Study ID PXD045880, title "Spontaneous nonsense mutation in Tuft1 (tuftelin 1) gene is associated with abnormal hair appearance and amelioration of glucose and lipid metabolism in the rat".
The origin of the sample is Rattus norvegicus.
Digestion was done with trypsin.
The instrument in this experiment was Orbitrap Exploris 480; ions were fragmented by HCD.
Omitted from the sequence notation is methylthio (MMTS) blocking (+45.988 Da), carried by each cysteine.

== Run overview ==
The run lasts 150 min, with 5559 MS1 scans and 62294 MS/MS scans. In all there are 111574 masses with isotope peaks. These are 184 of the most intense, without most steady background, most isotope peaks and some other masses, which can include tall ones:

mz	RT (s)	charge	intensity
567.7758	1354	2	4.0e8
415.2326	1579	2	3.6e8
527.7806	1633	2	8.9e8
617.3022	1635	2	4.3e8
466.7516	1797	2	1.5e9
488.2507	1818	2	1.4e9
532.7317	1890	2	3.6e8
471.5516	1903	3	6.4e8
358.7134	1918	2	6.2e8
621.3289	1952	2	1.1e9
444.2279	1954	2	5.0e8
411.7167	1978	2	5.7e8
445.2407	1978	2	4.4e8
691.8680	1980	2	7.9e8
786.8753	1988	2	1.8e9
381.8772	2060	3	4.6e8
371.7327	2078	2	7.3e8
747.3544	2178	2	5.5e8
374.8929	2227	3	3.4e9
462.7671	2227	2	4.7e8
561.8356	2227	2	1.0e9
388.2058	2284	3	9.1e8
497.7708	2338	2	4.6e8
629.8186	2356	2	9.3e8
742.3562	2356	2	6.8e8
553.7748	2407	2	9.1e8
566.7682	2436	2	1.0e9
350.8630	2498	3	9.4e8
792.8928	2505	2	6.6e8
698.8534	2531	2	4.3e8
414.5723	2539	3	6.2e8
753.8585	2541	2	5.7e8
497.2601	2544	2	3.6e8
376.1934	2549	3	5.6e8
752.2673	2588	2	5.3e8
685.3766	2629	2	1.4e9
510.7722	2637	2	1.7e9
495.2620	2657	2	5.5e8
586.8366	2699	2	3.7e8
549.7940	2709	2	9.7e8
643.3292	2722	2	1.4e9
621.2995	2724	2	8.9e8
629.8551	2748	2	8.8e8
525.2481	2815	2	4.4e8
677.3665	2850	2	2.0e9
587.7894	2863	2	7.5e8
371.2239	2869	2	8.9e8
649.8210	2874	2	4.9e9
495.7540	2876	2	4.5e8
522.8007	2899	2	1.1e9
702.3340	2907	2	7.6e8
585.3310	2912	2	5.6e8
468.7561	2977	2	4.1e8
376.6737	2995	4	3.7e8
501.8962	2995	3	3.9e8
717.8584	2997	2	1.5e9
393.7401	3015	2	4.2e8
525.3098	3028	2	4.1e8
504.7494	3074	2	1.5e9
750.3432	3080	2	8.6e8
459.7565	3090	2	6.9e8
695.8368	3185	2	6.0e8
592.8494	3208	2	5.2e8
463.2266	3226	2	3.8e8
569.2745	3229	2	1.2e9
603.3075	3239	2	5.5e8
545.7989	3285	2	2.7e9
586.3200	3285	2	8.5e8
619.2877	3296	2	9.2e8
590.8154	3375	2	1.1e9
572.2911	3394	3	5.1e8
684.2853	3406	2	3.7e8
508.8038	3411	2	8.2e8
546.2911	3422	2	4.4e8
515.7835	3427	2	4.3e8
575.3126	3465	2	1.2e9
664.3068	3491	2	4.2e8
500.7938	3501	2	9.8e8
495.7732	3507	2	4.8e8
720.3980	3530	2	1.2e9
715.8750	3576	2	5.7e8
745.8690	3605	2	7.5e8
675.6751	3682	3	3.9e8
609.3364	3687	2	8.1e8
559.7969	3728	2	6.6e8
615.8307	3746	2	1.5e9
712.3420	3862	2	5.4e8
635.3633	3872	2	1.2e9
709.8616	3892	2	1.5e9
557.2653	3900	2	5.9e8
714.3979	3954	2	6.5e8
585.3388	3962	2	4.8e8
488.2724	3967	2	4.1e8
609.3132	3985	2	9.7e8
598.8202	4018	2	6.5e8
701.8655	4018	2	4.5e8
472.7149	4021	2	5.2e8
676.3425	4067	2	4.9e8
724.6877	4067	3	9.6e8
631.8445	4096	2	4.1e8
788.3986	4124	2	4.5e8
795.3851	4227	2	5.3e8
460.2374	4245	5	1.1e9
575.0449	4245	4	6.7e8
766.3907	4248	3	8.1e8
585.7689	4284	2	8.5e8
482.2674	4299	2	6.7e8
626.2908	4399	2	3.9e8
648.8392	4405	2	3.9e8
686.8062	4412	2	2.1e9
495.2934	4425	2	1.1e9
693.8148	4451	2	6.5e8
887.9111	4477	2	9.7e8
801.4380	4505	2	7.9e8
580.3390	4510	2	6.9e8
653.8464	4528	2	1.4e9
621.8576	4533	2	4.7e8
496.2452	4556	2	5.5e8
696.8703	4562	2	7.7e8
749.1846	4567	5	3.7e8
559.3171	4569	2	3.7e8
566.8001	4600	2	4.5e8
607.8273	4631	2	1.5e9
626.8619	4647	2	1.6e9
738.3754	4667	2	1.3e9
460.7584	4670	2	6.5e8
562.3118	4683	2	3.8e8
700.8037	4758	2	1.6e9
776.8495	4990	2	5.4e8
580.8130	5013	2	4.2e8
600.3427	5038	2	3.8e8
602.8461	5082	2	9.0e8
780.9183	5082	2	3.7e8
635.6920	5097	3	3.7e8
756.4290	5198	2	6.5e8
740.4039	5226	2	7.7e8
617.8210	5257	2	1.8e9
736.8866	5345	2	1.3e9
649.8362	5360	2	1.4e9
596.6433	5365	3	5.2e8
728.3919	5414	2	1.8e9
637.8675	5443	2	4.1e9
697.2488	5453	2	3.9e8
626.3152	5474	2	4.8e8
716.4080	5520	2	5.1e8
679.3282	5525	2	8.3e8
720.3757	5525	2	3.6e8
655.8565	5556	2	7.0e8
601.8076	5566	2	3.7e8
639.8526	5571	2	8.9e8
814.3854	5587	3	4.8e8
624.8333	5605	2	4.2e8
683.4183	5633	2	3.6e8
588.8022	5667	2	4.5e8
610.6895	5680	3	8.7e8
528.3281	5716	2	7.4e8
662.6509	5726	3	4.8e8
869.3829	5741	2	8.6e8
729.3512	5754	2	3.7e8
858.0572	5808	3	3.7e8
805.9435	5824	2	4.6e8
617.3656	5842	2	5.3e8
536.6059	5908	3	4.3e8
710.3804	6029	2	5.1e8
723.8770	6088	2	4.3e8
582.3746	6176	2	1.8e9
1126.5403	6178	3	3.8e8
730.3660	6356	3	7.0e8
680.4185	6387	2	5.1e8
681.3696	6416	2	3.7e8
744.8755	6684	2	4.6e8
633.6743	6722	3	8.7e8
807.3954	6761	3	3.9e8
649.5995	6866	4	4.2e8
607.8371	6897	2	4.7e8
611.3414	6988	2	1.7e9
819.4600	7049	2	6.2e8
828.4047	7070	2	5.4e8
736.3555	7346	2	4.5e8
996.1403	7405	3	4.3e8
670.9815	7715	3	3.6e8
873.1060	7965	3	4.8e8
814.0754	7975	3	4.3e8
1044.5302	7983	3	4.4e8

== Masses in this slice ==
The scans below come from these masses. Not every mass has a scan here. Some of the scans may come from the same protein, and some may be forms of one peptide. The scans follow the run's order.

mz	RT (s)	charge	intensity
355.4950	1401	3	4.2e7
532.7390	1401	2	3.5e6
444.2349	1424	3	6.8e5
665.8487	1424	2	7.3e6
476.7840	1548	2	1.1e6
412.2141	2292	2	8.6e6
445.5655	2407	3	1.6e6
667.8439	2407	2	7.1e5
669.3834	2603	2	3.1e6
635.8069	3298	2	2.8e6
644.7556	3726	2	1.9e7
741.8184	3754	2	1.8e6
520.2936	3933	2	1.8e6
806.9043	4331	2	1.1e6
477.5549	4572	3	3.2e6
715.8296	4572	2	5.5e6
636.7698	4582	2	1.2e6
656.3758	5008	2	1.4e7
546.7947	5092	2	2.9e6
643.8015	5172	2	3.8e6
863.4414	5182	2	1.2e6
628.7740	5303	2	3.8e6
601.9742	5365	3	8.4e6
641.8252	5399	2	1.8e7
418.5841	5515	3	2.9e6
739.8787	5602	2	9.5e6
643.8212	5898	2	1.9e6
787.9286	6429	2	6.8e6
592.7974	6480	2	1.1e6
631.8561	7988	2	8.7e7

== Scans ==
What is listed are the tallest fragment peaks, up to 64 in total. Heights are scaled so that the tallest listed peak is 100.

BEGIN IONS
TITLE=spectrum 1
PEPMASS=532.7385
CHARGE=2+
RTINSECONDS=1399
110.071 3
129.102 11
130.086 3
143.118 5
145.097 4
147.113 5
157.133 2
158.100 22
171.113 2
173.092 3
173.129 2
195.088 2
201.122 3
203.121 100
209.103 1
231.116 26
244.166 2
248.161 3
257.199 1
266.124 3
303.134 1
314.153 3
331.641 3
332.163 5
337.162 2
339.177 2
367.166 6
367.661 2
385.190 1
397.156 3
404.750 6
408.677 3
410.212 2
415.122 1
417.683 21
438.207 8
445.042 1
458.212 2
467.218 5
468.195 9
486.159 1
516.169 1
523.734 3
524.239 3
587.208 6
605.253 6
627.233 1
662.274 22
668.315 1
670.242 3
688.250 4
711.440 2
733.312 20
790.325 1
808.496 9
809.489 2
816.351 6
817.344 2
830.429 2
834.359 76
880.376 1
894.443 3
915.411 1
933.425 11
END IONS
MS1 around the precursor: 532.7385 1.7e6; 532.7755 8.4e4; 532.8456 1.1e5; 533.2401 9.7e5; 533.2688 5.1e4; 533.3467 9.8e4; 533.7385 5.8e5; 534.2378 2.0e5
Peptide call: MVTAGHACTK, probability 0.99
Source protein: a variant or close relative of Fructose-bisphosphate aldolase B (Aldob, P00884)
Peak identities:
a(2)	203.121
y(8)	834.359
b(2)	231.116
y(6)	662.274
y(8)^2+	417.683
y(7)	733.312
y(1)-18	129.102
y(9)	933.425
y(4)	468.195
y(8)-18	816.351
y(5)	605.253
y(1)	147.113
b(3)	332.163
y(9)^2+	467.218
internal TA-28	145.097
y(6)^2+	331.641
internal AGH	266.124
Imm-H	110.071
y(3)	397.156
precursor-18^2+ M+1	524.239
y(1)-17	130.086
y(2)	248.161
y(8)-18^2+	408.677
b(3)-18	314.153
internal TA	173.092
precursor-18^2+	523.734
internal VT	201.122
internal VT-28	173.129
y(9)-18^2+	458.212
internal GH	195.088
internal AGHA	337.162
b(7)	668.315
b(4)-18	385.190
y(9)-18	915.411
y(5)^2+	303.134
internal GHAC	415.122
internal HA	209.103

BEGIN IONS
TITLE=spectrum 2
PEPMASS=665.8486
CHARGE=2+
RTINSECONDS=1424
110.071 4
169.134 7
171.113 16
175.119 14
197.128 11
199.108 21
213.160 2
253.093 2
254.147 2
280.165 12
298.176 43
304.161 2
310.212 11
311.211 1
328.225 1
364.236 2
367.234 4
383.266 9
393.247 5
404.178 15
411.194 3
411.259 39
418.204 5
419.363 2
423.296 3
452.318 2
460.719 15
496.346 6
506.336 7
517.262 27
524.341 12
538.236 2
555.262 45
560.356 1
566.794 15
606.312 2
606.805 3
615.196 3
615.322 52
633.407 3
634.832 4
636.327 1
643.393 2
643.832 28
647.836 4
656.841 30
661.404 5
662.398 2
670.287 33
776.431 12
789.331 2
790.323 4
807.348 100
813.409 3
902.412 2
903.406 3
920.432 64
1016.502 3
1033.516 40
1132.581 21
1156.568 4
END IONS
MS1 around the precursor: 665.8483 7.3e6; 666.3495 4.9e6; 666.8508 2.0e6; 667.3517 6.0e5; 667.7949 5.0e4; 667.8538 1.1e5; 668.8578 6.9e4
Peptide call: TPVLLHDHNER, probability 0.99
Source protein: Aminoacylase-1A (Acy1a, Q6AYS7) (or a close relative)
Peak identities:
y(6)	807.348
y(7)	920.432
y(10)^2+	615.322
y(4)	555.262
b(3)	298.176
y(8)	1033.516
b(4)	411.259
y(5)	670.287
precursor-18^2+	656.841
y(8)^2+	517.262
y(9)	1132.581
b(2)	199.108
a(2)	171.113
y(7)^2+	460.719
y(9)^2+	566.794
y(6)^2+	404.178
y(1)	175.119
b(7)	776.431
b(3)-18	280.165
b(5)	524.341
internal PV	197.128
internal PVL	310.212
a(4)	383.266
internal PV-28	169.134
b(5)-18	506.336
a(5)	496.346
b(4)-18	393.247
b(6)	661.404
y(3)	418.204
y(6)-17	790.323
Imm-H	110.071
b(10)	1156.568
y(7)-17	903.406
internal PVLL	423.296
y(10)-17^2+	606.805
a(6)	633.407
y(4)-17	538.236
internal VL	213.160
b(6)-18	643.393
y(10)-18^2+	606.312
internal LLH	364.236
y(2)	304.161
y(6)-18	789.331
internal HD	253.093
internal PVLLH	560.356

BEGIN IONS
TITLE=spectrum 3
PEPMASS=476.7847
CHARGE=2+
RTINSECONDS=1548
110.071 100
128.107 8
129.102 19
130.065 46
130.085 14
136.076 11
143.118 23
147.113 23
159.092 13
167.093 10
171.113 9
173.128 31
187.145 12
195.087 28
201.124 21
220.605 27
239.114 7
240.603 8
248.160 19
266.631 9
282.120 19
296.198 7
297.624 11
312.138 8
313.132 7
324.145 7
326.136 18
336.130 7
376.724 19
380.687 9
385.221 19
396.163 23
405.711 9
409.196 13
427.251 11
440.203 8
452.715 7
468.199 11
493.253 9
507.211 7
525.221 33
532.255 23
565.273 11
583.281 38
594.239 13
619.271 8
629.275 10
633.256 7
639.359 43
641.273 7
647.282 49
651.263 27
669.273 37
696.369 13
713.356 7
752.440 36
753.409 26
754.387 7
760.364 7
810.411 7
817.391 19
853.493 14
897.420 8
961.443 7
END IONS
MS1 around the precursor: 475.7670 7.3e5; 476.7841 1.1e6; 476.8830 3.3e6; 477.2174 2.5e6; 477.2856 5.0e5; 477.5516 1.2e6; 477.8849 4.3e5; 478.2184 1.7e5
Peptide call: VTLGAHNIK, probability 0.98
Source protein: Granzyme B (Gzmb, P18291) (or a close relative)
Peak identities:
Imm-H	110.071
y(6)	639.359
y(7)	752.440
a(2)	173.128
y(1)	147.113
b(2)	201.124
y(7)^2+	376.724
y(1)-18	129.102
y(8)	853.493
y(1)-17	130.085
y(8)^2+	427.251
b(3)-18	296.198

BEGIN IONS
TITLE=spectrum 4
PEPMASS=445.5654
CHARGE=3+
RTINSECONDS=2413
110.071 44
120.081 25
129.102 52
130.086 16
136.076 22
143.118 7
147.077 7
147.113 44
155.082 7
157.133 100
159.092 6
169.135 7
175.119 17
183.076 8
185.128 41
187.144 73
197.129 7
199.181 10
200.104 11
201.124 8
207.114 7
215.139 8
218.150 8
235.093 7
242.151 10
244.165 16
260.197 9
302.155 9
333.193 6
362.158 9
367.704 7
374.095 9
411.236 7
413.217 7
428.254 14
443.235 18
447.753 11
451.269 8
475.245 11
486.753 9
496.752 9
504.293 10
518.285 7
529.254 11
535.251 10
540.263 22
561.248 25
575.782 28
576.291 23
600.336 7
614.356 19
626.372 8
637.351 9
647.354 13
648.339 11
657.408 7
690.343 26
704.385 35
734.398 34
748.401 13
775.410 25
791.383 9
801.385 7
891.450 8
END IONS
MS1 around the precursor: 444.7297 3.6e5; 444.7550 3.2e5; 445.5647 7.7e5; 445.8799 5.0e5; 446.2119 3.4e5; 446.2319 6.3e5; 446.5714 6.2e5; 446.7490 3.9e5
Peptide call: ALASTCKPELQK, probability 0.98
Source protein: Protein Niban 1 (Niban1, Q9ESN0)
Peak identities:
a(2)	157.133
y(1)-18	129.102
y(1)	147.113
b(2)	185.128
y(10)^2+	575.782
y(9)^2+	540.263
y(5)	614.356
y(1)-17	130.086
y(8)^2+	496.752
y(7)	891.450

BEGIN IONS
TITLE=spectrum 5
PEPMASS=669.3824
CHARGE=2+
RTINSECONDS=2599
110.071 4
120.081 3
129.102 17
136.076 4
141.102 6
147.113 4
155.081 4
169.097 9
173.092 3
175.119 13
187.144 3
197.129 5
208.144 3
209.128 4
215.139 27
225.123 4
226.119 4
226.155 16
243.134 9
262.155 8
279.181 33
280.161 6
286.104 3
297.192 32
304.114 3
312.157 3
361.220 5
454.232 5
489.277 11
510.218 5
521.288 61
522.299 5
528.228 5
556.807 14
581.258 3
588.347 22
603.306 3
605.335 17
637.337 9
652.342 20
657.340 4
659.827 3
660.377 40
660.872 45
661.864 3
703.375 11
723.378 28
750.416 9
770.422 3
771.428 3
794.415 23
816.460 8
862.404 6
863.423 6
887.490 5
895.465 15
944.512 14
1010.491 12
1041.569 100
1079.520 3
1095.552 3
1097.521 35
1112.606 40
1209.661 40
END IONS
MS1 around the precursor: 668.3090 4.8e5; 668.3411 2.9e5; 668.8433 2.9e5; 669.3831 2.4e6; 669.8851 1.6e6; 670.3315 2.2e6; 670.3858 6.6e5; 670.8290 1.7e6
Peptide call: KPAPGALDVSLNR, probability 0.99
Source protein: COP9 signalosome complex subunit 8 (Cops8, Q6P4Z9)
Peak identities:
y(10)	1041.569
y(10)^2+	521.288
precursor-17^2+	660.872
precursor-18^2+	660.377
y(11)	1112.606
y(12)	1209.661
b(3)-18	279.181
b(3)	297.192
y(5)	588.347
y(12)^2+	605.335
b(2)	226.155
y(9)	944.512
y(11)^2+	556.807
y(1)	175.119
y(4)	489.277
y(6)	703.375
internal PA	169.097
b(8)	750.416
y(7)	816.460
internal PA-28	141.102
y(8)	887.490
internal PGALD	454.232
b(6)	522.299
b(2)-17	209.128
internal APG	226.119
internal PG	155.081
b(2)-18	208.144
Likely co-fragmented peptide: ELSDTAAYQSVR/2 at m/z 670.33, with b(2) 243.134, y(3) 361.220, y(5) 652.342, y(6) 723.378, y(7) 794.415, y(8) 895.465, y(9) 1010.491, y(10) 1097.521

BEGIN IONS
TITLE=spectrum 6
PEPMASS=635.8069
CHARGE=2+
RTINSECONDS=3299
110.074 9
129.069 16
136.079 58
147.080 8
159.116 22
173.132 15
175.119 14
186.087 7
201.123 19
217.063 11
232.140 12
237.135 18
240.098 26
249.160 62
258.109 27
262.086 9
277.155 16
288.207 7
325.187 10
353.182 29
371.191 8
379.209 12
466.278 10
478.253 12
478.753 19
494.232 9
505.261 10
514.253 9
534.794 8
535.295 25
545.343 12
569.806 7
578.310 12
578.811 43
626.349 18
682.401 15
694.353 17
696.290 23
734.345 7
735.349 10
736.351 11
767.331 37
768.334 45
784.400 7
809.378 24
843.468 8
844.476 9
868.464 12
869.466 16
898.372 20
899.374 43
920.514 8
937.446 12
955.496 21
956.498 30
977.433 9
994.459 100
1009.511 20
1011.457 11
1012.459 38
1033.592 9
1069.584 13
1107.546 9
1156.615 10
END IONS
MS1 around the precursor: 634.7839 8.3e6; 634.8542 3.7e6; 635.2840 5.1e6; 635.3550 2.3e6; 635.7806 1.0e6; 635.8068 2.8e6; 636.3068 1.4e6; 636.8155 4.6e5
Peptide call: YLGQDYENLR, probability 0.99
Source protein: Calpain-1 catalytic subunit (Capn1, P97571)
Peak identities:
y(8)	994.459
a(2)	249.160
y(6)	809.378
y(5)	694.353
b(2)	277.155
y(1)	175.119
y(7)	937.446
y(9)	1107.546
y(8)-17	977.433
y(2)	288.207

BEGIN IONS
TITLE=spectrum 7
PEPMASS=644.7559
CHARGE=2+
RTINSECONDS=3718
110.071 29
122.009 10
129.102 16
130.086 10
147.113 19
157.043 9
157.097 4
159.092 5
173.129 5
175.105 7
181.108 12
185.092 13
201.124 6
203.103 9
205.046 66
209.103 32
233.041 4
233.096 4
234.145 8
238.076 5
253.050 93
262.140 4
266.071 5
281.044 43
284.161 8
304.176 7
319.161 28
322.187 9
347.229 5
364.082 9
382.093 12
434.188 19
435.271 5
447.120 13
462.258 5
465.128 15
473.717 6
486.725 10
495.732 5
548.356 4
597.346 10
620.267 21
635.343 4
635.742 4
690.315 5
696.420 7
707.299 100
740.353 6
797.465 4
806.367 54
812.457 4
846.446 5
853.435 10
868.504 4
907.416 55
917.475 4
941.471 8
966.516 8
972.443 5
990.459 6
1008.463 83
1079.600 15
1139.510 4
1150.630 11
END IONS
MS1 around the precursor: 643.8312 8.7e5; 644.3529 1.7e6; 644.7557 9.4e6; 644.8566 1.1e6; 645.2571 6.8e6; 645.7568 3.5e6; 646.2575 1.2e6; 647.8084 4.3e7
Peptide call: CMTTVSWDGDK, probability 0.99
Source protein: Retinol-binding protein 1 (Rbp1, P02696)
Peak identities:
y(6)	707.299
a(2)	253.050
y(9)	1008.463
y(8)	907.416
y(7)	806.367
b(2)	281.044
y(3)	319.161
y(5)	620.267
y(1)	147.113
y(4)	434.188
y(1)-18	129.102
b(4)-18	465.128
internal TT-18	185.092
b(3)	382.093
y(1)-17	130.086
a(1)	122.009
internal TT	203.103
b(3)-18	364.082
internal TV	201.124
y(9)-18	990.459
internal TV-28	173.129
Imm-W	159.092
y(9)-18^2+	495.732
internal MT	233.096
precursor-18^2+	635.742
y(2)	262.140
y(10)	1139.510

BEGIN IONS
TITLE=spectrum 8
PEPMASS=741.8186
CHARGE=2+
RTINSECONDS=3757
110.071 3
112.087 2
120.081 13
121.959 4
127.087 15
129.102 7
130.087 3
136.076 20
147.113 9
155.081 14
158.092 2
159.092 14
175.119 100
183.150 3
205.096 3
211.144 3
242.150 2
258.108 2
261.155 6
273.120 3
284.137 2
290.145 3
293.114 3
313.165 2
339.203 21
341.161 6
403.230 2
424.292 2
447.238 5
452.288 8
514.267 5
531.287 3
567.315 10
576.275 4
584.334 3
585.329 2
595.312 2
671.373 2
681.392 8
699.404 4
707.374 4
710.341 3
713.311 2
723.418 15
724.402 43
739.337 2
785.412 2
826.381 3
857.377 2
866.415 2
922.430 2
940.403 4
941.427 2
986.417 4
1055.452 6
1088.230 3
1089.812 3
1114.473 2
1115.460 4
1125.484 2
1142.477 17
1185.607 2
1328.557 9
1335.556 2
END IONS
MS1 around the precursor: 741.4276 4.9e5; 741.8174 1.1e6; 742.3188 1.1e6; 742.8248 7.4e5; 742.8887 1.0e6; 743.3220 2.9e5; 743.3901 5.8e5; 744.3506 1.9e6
Peptide call: GPWSDNSYEWNK, probability 0.99
Source protein: Calpain-1 catalytic subunit (Capn1, P97571)
Peak identities:
Imm-Y	136.076
y(9)	1142.477
a(2)	127.087
Imm-W	159.092
b(2)	155.081
y(1)	147.113
y(10)	1328.557
y(1)-18	129.102
y(2)	261.155
y(8)	1055.452
b(3)	341.161
y(3)	447.238
y(7)	940.403
y(4)	576.275
y(1)-17	130.087
y(6)	826.381
a(3)	313.165
y(5)	739.337
y(11)^2+	713.311

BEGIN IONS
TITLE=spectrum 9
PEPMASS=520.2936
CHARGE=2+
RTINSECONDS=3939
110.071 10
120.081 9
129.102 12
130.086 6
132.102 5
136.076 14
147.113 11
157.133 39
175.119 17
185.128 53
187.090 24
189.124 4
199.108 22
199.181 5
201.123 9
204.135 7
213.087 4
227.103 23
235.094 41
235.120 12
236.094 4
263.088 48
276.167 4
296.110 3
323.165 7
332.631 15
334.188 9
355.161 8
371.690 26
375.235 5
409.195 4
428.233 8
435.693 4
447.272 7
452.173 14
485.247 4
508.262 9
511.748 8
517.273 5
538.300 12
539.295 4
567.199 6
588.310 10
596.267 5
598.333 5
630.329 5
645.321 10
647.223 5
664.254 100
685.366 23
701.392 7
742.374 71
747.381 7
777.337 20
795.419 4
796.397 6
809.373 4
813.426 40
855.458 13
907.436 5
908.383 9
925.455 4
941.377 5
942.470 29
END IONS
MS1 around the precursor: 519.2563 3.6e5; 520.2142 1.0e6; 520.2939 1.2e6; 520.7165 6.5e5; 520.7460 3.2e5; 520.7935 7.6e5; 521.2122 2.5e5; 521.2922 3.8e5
Peptide call: ALLPHVLCK, probability 0.99
Source protein: Heterogeneous nuclear ribonucleoprotein U-like protein 2 (Hnrnpul2, A6HZV0)
Peak identities:
y(6)	742.374
b(2)	185.128
a(2)	157.133
y(6)^2+	371.690
y(7)	855.458
y(1)-18	129.102
y(1)	147.113
Imm-H	110.071
y(5)	645.321
internal PHV	334.188
y(4)	508.262
y(7)^2+	428.233
internal LPHV	447.272
y(5)^2+	323.165
y(1)-17	130.086
internal PHVLC	596.267
y(3)	409.195
y(2)	296.110

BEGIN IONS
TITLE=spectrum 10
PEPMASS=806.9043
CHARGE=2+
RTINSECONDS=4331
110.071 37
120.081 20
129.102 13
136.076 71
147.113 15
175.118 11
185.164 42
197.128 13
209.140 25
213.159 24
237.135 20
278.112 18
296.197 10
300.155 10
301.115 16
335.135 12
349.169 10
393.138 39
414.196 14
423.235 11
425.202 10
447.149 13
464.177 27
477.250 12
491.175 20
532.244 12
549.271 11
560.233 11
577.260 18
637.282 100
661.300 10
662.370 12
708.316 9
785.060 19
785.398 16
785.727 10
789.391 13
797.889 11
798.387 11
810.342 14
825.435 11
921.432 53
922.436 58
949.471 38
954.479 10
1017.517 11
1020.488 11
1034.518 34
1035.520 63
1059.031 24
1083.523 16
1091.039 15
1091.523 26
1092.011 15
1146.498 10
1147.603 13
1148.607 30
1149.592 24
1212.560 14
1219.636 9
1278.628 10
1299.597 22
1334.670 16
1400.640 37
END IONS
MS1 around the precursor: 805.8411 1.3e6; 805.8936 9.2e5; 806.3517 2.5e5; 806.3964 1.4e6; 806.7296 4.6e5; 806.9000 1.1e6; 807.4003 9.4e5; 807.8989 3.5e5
Peptide call: VLTSEEEYSLLSDK, probability 0.99
Source protein: Protein Niban 1 (Niban1, Q9ESN0)
Peak identities:
Imm-Y	136.076
a(2)	185.164
y(12)	1400.640
b(2)	213.159
y(11)	1299.597
y(9)	1083.523
y(1)	147.113
y(10)	1212.560
y(1)-18	129.102
y(6)	662.370
precursor-17^2+	798.387
y(7)	825.435
precursor-18^2+	797.889
b(3)-18	296.197
y(8)	954.479
y(3)	349.169

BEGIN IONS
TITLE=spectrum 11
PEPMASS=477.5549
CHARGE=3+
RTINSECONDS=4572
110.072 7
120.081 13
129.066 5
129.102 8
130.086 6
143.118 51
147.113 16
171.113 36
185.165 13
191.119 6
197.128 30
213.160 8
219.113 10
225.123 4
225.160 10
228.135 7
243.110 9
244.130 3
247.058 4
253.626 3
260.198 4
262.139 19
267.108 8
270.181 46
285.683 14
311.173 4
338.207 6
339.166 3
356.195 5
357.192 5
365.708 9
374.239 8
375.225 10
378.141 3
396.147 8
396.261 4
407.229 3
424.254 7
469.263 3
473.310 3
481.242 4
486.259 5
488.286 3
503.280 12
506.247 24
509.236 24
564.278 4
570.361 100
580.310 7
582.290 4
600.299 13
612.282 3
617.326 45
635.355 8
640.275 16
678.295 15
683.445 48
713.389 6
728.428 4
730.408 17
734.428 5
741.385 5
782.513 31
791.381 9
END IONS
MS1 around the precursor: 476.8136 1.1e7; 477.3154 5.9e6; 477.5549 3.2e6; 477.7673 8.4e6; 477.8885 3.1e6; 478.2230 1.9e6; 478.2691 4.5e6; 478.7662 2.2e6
Peptide call: HEELMLGDPCLK, probability 0.99
Source protein: Bifunctional glutamate/proline--tRNA ligase (Eprs1, A0A8I6GJ92)
Peak identities:
b(4)	509.236
y(4)	506.247
y(1)	147.113
b(5)	640.275
y(6)	678.295
y(7)	791.381
y(1)-18	129.102
b(3)	396.147
b(2)	267.108
Imm-H	110.072
y(1)-17	130.086
a(4)	481.242
y(2)	260.198
a(5)	612.282
b(3)-18	378.141
y(4)^2+	253.626
Likely co-fragmented peptide: GLVLPVGGIK/2 at m/z 476.81, with b(2) 171.113, b(3) 270.181, y(4) 374.239, y(5) 473.310, y(6) 570.361, y(7) 683.445, y(8) 782.513

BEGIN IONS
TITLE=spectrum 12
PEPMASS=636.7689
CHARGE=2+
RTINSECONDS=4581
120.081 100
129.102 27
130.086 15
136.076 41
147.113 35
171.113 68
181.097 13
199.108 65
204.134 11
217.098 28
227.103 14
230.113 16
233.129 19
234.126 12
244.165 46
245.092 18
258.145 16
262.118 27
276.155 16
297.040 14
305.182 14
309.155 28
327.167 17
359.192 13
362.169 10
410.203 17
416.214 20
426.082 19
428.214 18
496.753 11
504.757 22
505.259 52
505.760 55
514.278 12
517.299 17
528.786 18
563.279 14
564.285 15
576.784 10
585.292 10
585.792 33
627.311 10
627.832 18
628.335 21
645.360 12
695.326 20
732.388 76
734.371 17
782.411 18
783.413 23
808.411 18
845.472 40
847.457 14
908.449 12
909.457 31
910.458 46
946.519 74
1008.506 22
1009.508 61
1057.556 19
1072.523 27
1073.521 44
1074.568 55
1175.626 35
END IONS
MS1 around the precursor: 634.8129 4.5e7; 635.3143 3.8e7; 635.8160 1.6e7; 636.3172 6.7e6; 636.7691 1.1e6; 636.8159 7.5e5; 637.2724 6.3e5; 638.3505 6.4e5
Peptide call: M[Oxidation]CEIVFEDPK, probability 0.99
Source protein: Bifunctional glutamate/proline--tRNA ligase (Eprs1, A0A8I6GJ92)
Peak identities:
Imm-F	120.081
y(2)	244.165
y(1)	147.113
y(1)-18	129.102
b(3)	426.082
y(6)	734.371
y(1)-17	130.086
b(2)	297.040
y(7)	847.457
y(3)	359.192

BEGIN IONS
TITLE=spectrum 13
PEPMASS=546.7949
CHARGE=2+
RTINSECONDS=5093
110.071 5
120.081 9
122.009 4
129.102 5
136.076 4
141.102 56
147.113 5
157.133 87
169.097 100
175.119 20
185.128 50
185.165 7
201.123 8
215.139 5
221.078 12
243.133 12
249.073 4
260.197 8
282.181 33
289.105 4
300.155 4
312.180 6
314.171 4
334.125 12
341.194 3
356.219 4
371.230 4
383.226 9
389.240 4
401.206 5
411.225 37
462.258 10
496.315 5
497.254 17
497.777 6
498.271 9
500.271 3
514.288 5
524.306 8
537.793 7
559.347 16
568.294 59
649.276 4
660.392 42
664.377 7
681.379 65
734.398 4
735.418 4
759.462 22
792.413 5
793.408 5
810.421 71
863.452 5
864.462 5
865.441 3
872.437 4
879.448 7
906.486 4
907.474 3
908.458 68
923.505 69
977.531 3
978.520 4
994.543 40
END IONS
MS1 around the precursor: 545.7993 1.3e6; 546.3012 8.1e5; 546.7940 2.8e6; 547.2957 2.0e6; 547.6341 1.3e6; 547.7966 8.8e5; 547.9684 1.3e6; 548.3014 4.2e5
Peptide call: ALCVTGLELK, probability 0.99
Source protein: Alpha-1,3-glucosyltransferase (Alg8, E9PT91)
Peak identities:
a(2)	157.133
y(8)	908.458
b(2)	185.128
y(6)	660.392
y(7)	759.462
y(5)	559.347
b(3)	334.125
y(2)	260.197
precursor-18^2+	537.793
y(1)	147.113
internal TGLE	401.206
y(1)-18	129.102
y(3)-18	371.230
internal GLE	300.155
y(3)	389.240
internal LEL	356.219

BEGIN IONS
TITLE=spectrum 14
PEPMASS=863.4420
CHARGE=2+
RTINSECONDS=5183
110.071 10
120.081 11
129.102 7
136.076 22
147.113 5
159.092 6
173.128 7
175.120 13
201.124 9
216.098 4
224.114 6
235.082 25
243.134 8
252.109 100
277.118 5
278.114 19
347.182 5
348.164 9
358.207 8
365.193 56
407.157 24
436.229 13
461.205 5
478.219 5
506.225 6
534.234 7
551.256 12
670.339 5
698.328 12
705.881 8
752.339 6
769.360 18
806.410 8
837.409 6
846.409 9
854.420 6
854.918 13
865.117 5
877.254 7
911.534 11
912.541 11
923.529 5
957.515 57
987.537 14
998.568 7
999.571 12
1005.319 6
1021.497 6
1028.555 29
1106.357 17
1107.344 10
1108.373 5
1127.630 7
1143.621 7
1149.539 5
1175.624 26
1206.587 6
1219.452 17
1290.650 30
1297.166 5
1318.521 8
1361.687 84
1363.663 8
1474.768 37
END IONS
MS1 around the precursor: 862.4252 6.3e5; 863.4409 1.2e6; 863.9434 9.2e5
Peptide call: NHIADFAPEVAWVTR, probability 0.99
Source protein: Bifunctional glutamate/proline--tRNA ligase (Eprs1, A0A8I6GJ92)
Peak identities:
b(2)	252.109
y(12)	1361.687
y(8)	957.515
b(3)	365.193
y(13)	1474.768
y(11)	1290.650
y(9)	1028.555
y(10)	1175.624
b(2)-17	235.082
b(7)	769.360
y(1)	175.120
b(4)	436.229
precursor-17^2+	854.918
b(5)	551.256
b(6)	698.328
Imm-F	120.081
Imm-H	110.071
internal VT	201.124
b(3)-17	348.164
y(14)^2+	806.410
y(3)-17	358.207
internal VT-28	173.128
b(5)-17	534.234
precursor-18^2+	854.420
a(2)	224.114
b(7)-17	752.339
Imm-W	159.092
b(3)-18	347.182

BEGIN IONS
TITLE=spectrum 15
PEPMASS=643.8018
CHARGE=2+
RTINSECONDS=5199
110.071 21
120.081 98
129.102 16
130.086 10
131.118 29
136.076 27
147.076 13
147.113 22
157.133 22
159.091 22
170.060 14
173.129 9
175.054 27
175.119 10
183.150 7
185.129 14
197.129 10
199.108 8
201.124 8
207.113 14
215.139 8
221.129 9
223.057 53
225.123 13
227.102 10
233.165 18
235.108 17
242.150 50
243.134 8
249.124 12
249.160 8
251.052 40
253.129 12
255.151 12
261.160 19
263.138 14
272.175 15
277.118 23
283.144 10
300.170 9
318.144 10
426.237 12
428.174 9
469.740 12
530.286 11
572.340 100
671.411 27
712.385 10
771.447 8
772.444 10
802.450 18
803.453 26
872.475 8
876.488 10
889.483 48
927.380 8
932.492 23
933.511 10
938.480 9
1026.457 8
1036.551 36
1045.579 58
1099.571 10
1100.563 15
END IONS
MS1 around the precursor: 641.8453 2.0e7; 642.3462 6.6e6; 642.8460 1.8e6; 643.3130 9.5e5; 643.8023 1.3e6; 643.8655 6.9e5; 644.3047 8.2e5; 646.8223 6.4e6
Peptide call: TCFSMVPSLQK, probability 0.99
Source protein: Isochorismatase domain containing 2A (Isoc2a, A0A8I6GL72)
Peak identities:
y(5)	572.340
Imm-F	120.081
a(2)	223.057
y(8)	889.483
b(2)	251.052
y(9)	1036.551
y(6)	671.411
y(1)	147.113
y(7)	802.450
y(1)-18	129.102
internal PSLQ	426.237
y(1)-17	130.086

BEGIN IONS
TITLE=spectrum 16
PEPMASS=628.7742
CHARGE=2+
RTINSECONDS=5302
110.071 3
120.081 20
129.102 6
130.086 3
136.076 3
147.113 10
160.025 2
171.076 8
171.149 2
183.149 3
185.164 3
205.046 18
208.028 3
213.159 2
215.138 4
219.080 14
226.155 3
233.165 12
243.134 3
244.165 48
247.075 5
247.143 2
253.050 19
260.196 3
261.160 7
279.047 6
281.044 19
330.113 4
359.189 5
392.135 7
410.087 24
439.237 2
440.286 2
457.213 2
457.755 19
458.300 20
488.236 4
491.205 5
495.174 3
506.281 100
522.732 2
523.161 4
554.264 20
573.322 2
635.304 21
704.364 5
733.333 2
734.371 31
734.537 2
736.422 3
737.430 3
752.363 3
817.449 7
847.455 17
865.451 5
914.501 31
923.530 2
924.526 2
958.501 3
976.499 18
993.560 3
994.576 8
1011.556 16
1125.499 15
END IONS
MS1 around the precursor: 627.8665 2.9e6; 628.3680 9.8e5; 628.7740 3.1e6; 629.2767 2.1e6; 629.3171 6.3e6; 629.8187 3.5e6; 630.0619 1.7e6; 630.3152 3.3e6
Compared with scan 12, the neutral mass is about 15.99 Da lighter. Recurring here: scan 12's y(1), y(2), y(3), y(6) and y(7). Moved by the same mass: scan 12's b(2) to 281.044, b(3) to 410.087.
Peptide call: MCEIVFEDPK, probability 0.99
Source protein: Bifunctional glutamate/proline--tRNA ligase (Eprs1, A0A8I6GJ92)
Peak identities:
y(2)	244.165
y(6)	734.371
b(3)	410.087
y(5)	635.304
Imm-F	120.081
a(2)	253.050
b(2)	281.044
y(8)	976.499
y(7)	847.455
y(9)	1125.499
y(1)	147.113
y(1)-18	129.102
y(3)	359.189
y(4)	488.236
y(2)-18	226.155
y(1)-17	130.086

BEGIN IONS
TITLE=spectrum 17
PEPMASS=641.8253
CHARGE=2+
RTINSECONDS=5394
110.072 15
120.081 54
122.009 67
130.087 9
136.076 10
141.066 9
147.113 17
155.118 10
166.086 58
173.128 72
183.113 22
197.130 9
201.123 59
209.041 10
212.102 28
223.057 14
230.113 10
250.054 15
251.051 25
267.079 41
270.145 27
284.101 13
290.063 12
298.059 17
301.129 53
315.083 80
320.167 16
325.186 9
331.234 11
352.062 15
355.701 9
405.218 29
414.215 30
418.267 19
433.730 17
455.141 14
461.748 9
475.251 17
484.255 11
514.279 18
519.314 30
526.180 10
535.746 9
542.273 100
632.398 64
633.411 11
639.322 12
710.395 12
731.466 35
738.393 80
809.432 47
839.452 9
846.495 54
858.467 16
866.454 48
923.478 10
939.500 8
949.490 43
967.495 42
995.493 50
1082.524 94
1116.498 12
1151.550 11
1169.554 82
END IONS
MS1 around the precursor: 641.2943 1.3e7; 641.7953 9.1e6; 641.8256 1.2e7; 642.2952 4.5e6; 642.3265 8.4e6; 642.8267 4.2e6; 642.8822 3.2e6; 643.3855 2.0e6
Peptide call: LSSCDVLTSAIK, probability 0.99
Source protein: Bifunctional glutamate/proline--tRNA ligase (Eprs1, A0A8I6GJ92)
Peak identities:
y(10)	1082.524
y(11)	1169.554
a(2)	173.128
y(6)	632.398
b(2)	201.123
y(8)	846.495
y(9)	995.493
y(7)	731.466
y(5)	519.314
b(3)-18	270.145
b(2)-18	183.113
y(4)	418.267
y(1)	147.113
internal SCD	352.062
y(11)-18	1151.550
y(3)	331.234
y(1)-17	130.087

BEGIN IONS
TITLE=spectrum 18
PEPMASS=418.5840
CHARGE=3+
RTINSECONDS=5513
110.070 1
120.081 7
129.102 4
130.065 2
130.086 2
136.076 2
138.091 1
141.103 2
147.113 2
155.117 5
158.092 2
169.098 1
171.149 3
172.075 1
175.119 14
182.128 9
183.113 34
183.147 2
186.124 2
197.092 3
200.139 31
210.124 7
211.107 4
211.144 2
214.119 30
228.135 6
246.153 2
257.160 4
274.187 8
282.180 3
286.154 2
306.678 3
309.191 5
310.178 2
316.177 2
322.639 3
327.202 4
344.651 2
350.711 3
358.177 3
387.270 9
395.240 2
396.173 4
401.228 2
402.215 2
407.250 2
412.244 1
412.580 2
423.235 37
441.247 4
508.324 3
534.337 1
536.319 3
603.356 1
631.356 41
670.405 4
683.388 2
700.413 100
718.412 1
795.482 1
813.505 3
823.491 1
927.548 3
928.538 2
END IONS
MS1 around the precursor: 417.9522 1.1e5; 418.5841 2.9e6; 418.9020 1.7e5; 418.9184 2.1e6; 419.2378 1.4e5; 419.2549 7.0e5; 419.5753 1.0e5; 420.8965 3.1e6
Peptide call: QQLALGVLQQR, probability 0.70; else something unlisted, probability 0.30
Source protein: Spectrin repeat containing nuclear envelope protein 1 (Syne1, A0ABK0LEP2), if the peptide is right
Peak identities:
y(6)	700.413
b(4)-18	423.235
y(1)	175.119
b(4)	441.247
y(6)^2+	350.711
b(5)-18	536.319
y(7)	813.505
y(2)-17	286.154
y(6)-17	683.388
y(7)^2+	407.250
precursor-18^3+	412.580
y(1)-17	158.092
b(8)	823.491

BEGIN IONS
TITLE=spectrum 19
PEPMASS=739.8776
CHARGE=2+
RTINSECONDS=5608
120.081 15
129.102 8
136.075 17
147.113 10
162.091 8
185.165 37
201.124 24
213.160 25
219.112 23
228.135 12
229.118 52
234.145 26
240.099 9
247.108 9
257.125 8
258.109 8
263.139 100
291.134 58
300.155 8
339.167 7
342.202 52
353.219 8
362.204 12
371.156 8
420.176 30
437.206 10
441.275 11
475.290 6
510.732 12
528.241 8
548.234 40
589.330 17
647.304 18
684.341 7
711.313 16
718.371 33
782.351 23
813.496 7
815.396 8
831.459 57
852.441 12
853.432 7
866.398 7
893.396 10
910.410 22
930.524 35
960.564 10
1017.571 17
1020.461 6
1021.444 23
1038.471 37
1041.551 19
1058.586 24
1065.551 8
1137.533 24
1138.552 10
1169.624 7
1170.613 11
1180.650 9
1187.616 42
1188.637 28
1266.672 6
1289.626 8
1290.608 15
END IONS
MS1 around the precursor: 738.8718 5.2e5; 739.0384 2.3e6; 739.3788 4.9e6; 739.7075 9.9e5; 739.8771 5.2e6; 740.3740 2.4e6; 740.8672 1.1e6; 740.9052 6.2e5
Peptide call: DLLVQQASQCLSK, probability 0.90
Source protein: Heterogeneous nuclear ribonucleoprotein U-like protein 2 (Hnrnpul2, A6HZV0)
Peak identities:
b(2)	229.118
b(3)	342.202
y(9)	1038.471
y(2)	234.145
a(2)	201.124
y(10)	1137.533
y(9)-17	1021.444
y(7)	782.351
y(8)	910.410
y(6)	711.313
y(9)-18^2+	510.732
b(4)	441.275
y(8)-17	893.396
y(1)	147.113
y(1)-18	129.102
y(9)-18	1020.461
Likely co-fragmented peptide: LGEYGFQNALIVR/2 at m/z 740.41, with b(3) 300.155, y(7) 813.496, y(8) 960.564, y(10) 1180.650

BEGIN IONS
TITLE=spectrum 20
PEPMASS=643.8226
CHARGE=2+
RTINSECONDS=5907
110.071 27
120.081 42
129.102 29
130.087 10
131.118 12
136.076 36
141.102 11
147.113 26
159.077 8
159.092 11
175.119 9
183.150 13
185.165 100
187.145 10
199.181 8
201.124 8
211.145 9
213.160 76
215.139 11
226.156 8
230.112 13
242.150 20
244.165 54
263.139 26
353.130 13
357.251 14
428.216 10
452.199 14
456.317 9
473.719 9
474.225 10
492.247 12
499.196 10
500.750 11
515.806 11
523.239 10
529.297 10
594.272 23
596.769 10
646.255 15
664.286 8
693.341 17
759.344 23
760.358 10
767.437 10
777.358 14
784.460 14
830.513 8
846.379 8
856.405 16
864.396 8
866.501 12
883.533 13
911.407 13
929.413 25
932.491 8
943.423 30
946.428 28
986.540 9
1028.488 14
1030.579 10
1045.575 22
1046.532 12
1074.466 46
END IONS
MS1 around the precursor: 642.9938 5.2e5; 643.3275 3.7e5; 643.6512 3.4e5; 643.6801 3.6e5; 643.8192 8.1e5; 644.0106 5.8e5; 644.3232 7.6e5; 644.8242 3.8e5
Peptide call: LVMSYVAAVCGK, probability 0.99
Source protein: Unconventional myosin-Ib (Myo1b, Q05096) (or a close relative)
Peak identities:
a(2)	185.165
b(2)	213.160
y(10)	1074.466
Imm-Y	136.076
y(1)-18	129.102
y(1)	147.113
y(6)	594.272
internal VAA	242.150
y(7)	693.341
y(8)	856.405
y(4)	452.199
y(3)	353.130
y(5)	523.239
y(1)-17	130.087

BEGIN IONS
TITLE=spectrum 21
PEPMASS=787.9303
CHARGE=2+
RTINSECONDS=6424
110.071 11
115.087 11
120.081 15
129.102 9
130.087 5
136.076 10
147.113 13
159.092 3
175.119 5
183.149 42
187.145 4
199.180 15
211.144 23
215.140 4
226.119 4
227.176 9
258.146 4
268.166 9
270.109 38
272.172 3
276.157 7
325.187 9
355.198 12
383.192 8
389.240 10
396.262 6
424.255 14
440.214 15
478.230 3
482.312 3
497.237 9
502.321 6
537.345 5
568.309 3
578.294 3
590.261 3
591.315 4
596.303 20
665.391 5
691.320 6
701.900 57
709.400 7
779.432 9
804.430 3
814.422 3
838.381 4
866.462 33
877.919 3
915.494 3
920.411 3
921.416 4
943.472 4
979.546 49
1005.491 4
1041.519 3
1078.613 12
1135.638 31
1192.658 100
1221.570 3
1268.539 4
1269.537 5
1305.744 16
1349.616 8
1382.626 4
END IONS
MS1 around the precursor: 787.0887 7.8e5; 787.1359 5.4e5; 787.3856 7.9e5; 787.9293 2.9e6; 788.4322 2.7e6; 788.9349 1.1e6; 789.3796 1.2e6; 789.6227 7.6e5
Peptide call: GDPLGGVISNYLLEK, probability 0.99
Source protein: Unconventional myosin-Ib (Myo1b, Q05096)
Peak identities:
y(11)	1192.658
y(13)^2+	701.900
y(8)	979.546
internal PL-28	183.149
b(3)	270.109
y(7)	866.462
y(10)	1135.638
internal PL	211.144
b(7)	596.303
y(12)	1305.744
internal LL-28	199.180
b(5)	440.214
internal PLGGV	424.255
y(1)	147.113
a(4)	355.198
y(9)	1078.613
Imm-Y	136.076
y(3)	389.240
b(6)	497.237
internal PLG	268.166
y(6)	779.432
y(1)-18	129.102
internal PLGG	325.187
internal LL	227.176
b(4)	383.192
y(2)	276.157
y(4)	502.321
y(1)-17	130.087
y(5)	665.391
y(2)-18	258.146
internal ISNY	478.230
a(7)	568.309
b(7)-18	578.294

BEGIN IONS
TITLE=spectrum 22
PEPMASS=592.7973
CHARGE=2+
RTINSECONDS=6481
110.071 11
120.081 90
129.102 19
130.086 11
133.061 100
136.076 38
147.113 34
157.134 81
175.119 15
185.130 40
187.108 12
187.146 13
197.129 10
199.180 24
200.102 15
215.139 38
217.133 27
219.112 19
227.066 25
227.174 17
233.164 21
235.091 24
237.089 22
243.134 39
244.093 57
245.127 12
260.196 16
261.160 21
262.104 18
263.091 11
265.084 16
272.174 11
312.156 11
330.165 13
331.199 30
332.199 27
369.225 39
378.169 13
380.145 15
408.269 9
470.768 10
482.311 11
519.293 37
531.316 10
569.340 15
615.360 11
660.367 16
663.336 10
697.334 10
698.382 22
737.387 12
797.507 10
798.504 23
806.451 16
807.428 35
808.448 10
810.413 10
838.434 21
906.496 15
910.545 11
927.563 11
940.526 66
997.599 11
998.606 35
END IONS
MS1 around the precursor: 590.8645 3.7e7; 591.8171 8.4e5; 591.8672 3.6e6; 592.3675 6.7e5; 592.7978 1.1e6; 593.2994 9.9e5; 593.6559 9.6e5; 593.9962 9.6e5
Peptide call: LTDYVAFLEN, probability 0.99
Source protein: COP9 signalosome complex subunit 8 (Cops8, Q6P4Z9)
Peak identities:
y(1)	133.061
Imm-F	120.081
y(2)-18	244.093
b(2)	215.139
Imm-Y	136.076
internal AFL	332.199
y(2)	262.104
internal TDY	380.145
b(3)	330.165
a(2)	187.146
internal DYV	378.169
b(3)-18	312.156
b(2)-18	197.129
b(6)	663.336

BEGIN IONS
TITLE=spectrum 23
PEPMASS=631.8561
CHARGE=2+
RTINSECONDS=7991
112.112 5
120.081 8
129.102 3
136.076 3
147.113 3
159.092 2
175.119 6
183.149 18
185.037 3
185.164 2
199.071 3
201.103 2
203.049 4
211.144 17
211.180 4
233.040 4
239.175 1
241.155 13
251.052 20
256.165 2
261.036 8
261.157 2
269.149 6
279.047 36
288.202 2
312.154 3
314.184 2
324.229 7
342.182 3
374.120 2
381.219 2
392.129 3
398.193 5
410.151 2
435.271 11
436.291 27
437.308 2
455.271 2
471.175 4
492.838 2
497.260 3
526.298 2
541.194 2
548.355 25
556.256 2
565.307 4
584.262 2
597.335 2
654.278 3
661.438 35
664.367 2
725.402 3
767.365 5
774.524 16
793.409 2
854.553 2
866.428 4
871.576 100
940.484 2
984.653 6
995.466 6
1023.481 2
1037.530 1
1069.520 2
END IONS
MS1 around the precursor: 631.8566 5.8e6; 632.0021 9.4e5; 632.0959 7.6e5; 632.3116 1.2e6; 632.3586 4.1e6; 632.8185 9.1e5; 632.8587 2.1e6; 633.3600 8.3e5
Peptide call: ECLPLIIFLR, probability 0.99
Source protein: Small ribosomal subunit protein eS4 (Rps4x, P62703)
Peak identities:
y(7)	871.576
b(2)	279.047
y(5)	661.438
y(7)^2+	436.291
y(4)	548.355
a(2)	251.052
internal LP-28	183.149
internal LP	211.144
y(6)	774.524
y(3)	435.271
Imm-F	120.081
b(2)-18	261.036
internal LPL	324.229
y(1)	175.119
y(8)	984.653
b(4)-18	471.175
b(3)	392.129
y(2)	288.202
internal IF	261.157
b(3)-18	374.120
b(5)-18	584.262
y(7)-17	854.553
y(8)^2+	492.838

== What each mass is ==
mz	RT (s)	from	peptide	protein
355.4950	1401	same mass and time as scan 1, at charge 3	MVTAGHACTK	a variant or close relative of Aldob
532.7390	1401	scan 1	MVTAGHACTK	a variant or close relative of Aldob
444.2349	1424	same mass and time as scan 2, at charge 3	TPVLLHDHNER	Acy1a (or a close relative)
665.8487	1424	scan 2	TPVLLHDHNER	Acy1a (or a close relative)
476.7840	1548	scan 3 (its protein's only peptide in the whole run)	VTLGAHNIK	Gzmb (or a close relative) (rests on one peptide)
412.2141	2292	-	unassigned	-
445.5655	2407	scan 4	ALASTCKPELQK	Niban1
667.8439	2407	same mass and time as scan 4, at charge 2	ALASTCKPELQK	Niban1
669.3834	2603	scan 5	KPAPGALDVSLNR	Cops8
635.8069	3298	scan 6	YLGQDYENLR	Capn1
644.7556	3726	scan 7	CMTTVSWDGDK	Rbp1
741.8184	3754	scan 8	GPWSDNSYEWNK	Capn1
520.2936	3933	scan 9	ALLPHVLCK	Hnrnpul2
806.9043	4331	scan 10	VLTSEEEYSLLSDK	Niban1
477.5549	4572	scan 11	HEELMLGDPCLK	Eprs1
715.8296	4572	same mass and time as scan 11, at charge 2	HEELMLGDPCLK	Eprs1
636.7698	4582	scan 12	M[Oxidation]CEIVFEDPK	Eprs1
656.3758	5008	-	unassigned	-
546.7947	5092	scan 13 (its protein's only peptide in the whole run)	ALCVTGLELK	Alg8 (rests on one peptide)
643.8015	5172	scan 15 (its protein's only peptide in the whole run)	TCFSMVPSLQK	Isoc2a (rests on one peptide)
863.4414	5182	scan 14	NHIADFAPEVAWVTR	Eprs1
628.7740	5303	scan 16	MCEIVFEDPK	Eprs1
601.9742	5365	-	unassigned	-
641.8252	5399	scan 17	LSSCDVLTSAIK	Eprs1
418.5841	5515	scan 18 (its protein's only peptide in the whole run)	QQLALGVLQQR (uncertain)	Syne1, if the peptide is right (rests on one peptide)
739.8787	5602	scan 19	DLLVQQASQCLSK	Hnrnpul2
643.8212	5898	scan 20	LVMSYVAAVCGK	Myo1b (or a close relative)
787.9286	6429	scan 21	GDPLGGVISNYLLEK	Myo1b
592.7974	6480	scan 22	LTDYVAFLEN	Cops8
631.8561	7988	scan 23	ECLPLIIFLR	Rps4x

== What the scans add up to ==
- Scans 4 and 10: 2 peptides of Protein Niban 1 (Niban1, Q9ESN0). These scans cover residues 125-138 and 510-521 of its 937 residues.
- Scans 5 and 22: 2 peptides of COP9 signalosome complex subunit 8 (Cops8, Q6P4Z9). These scans cover residues 166-178 and 200-209 of its 209 residues.
- Scans 6 and 8: 2 peptides of Calpain-1 catalytic subunit (Capn1, P97571). These scans cover residues 37-46 and 305-316 of its 713 residues.
- Scans 9 and 19: 2 peptides of Heterogeneous nuclear ribonucleoprotein U-like protein 2 (Hnrnpul2, A6HZV0). These scans cover residues 409-417 and 520-532 of its 758 residues.
- Scans 11, 12, 14, 16 and 17: 4 peptides of Bifunctional glutamate/proline--tRNA ligase (Eprs1, A0A8I6GJ92). These scans cover residues 89-100, 658-669, 1099-1113 and 1258-1267 of its 1519 residues.
- Scans 20 and 21: 2 peptides of Unconventional myosin-Ib (Myo1b, Q05096). These scans cover residues 120-131 and 178-192 of its 1136 residues. 1 of the peptides could also come from a close relative.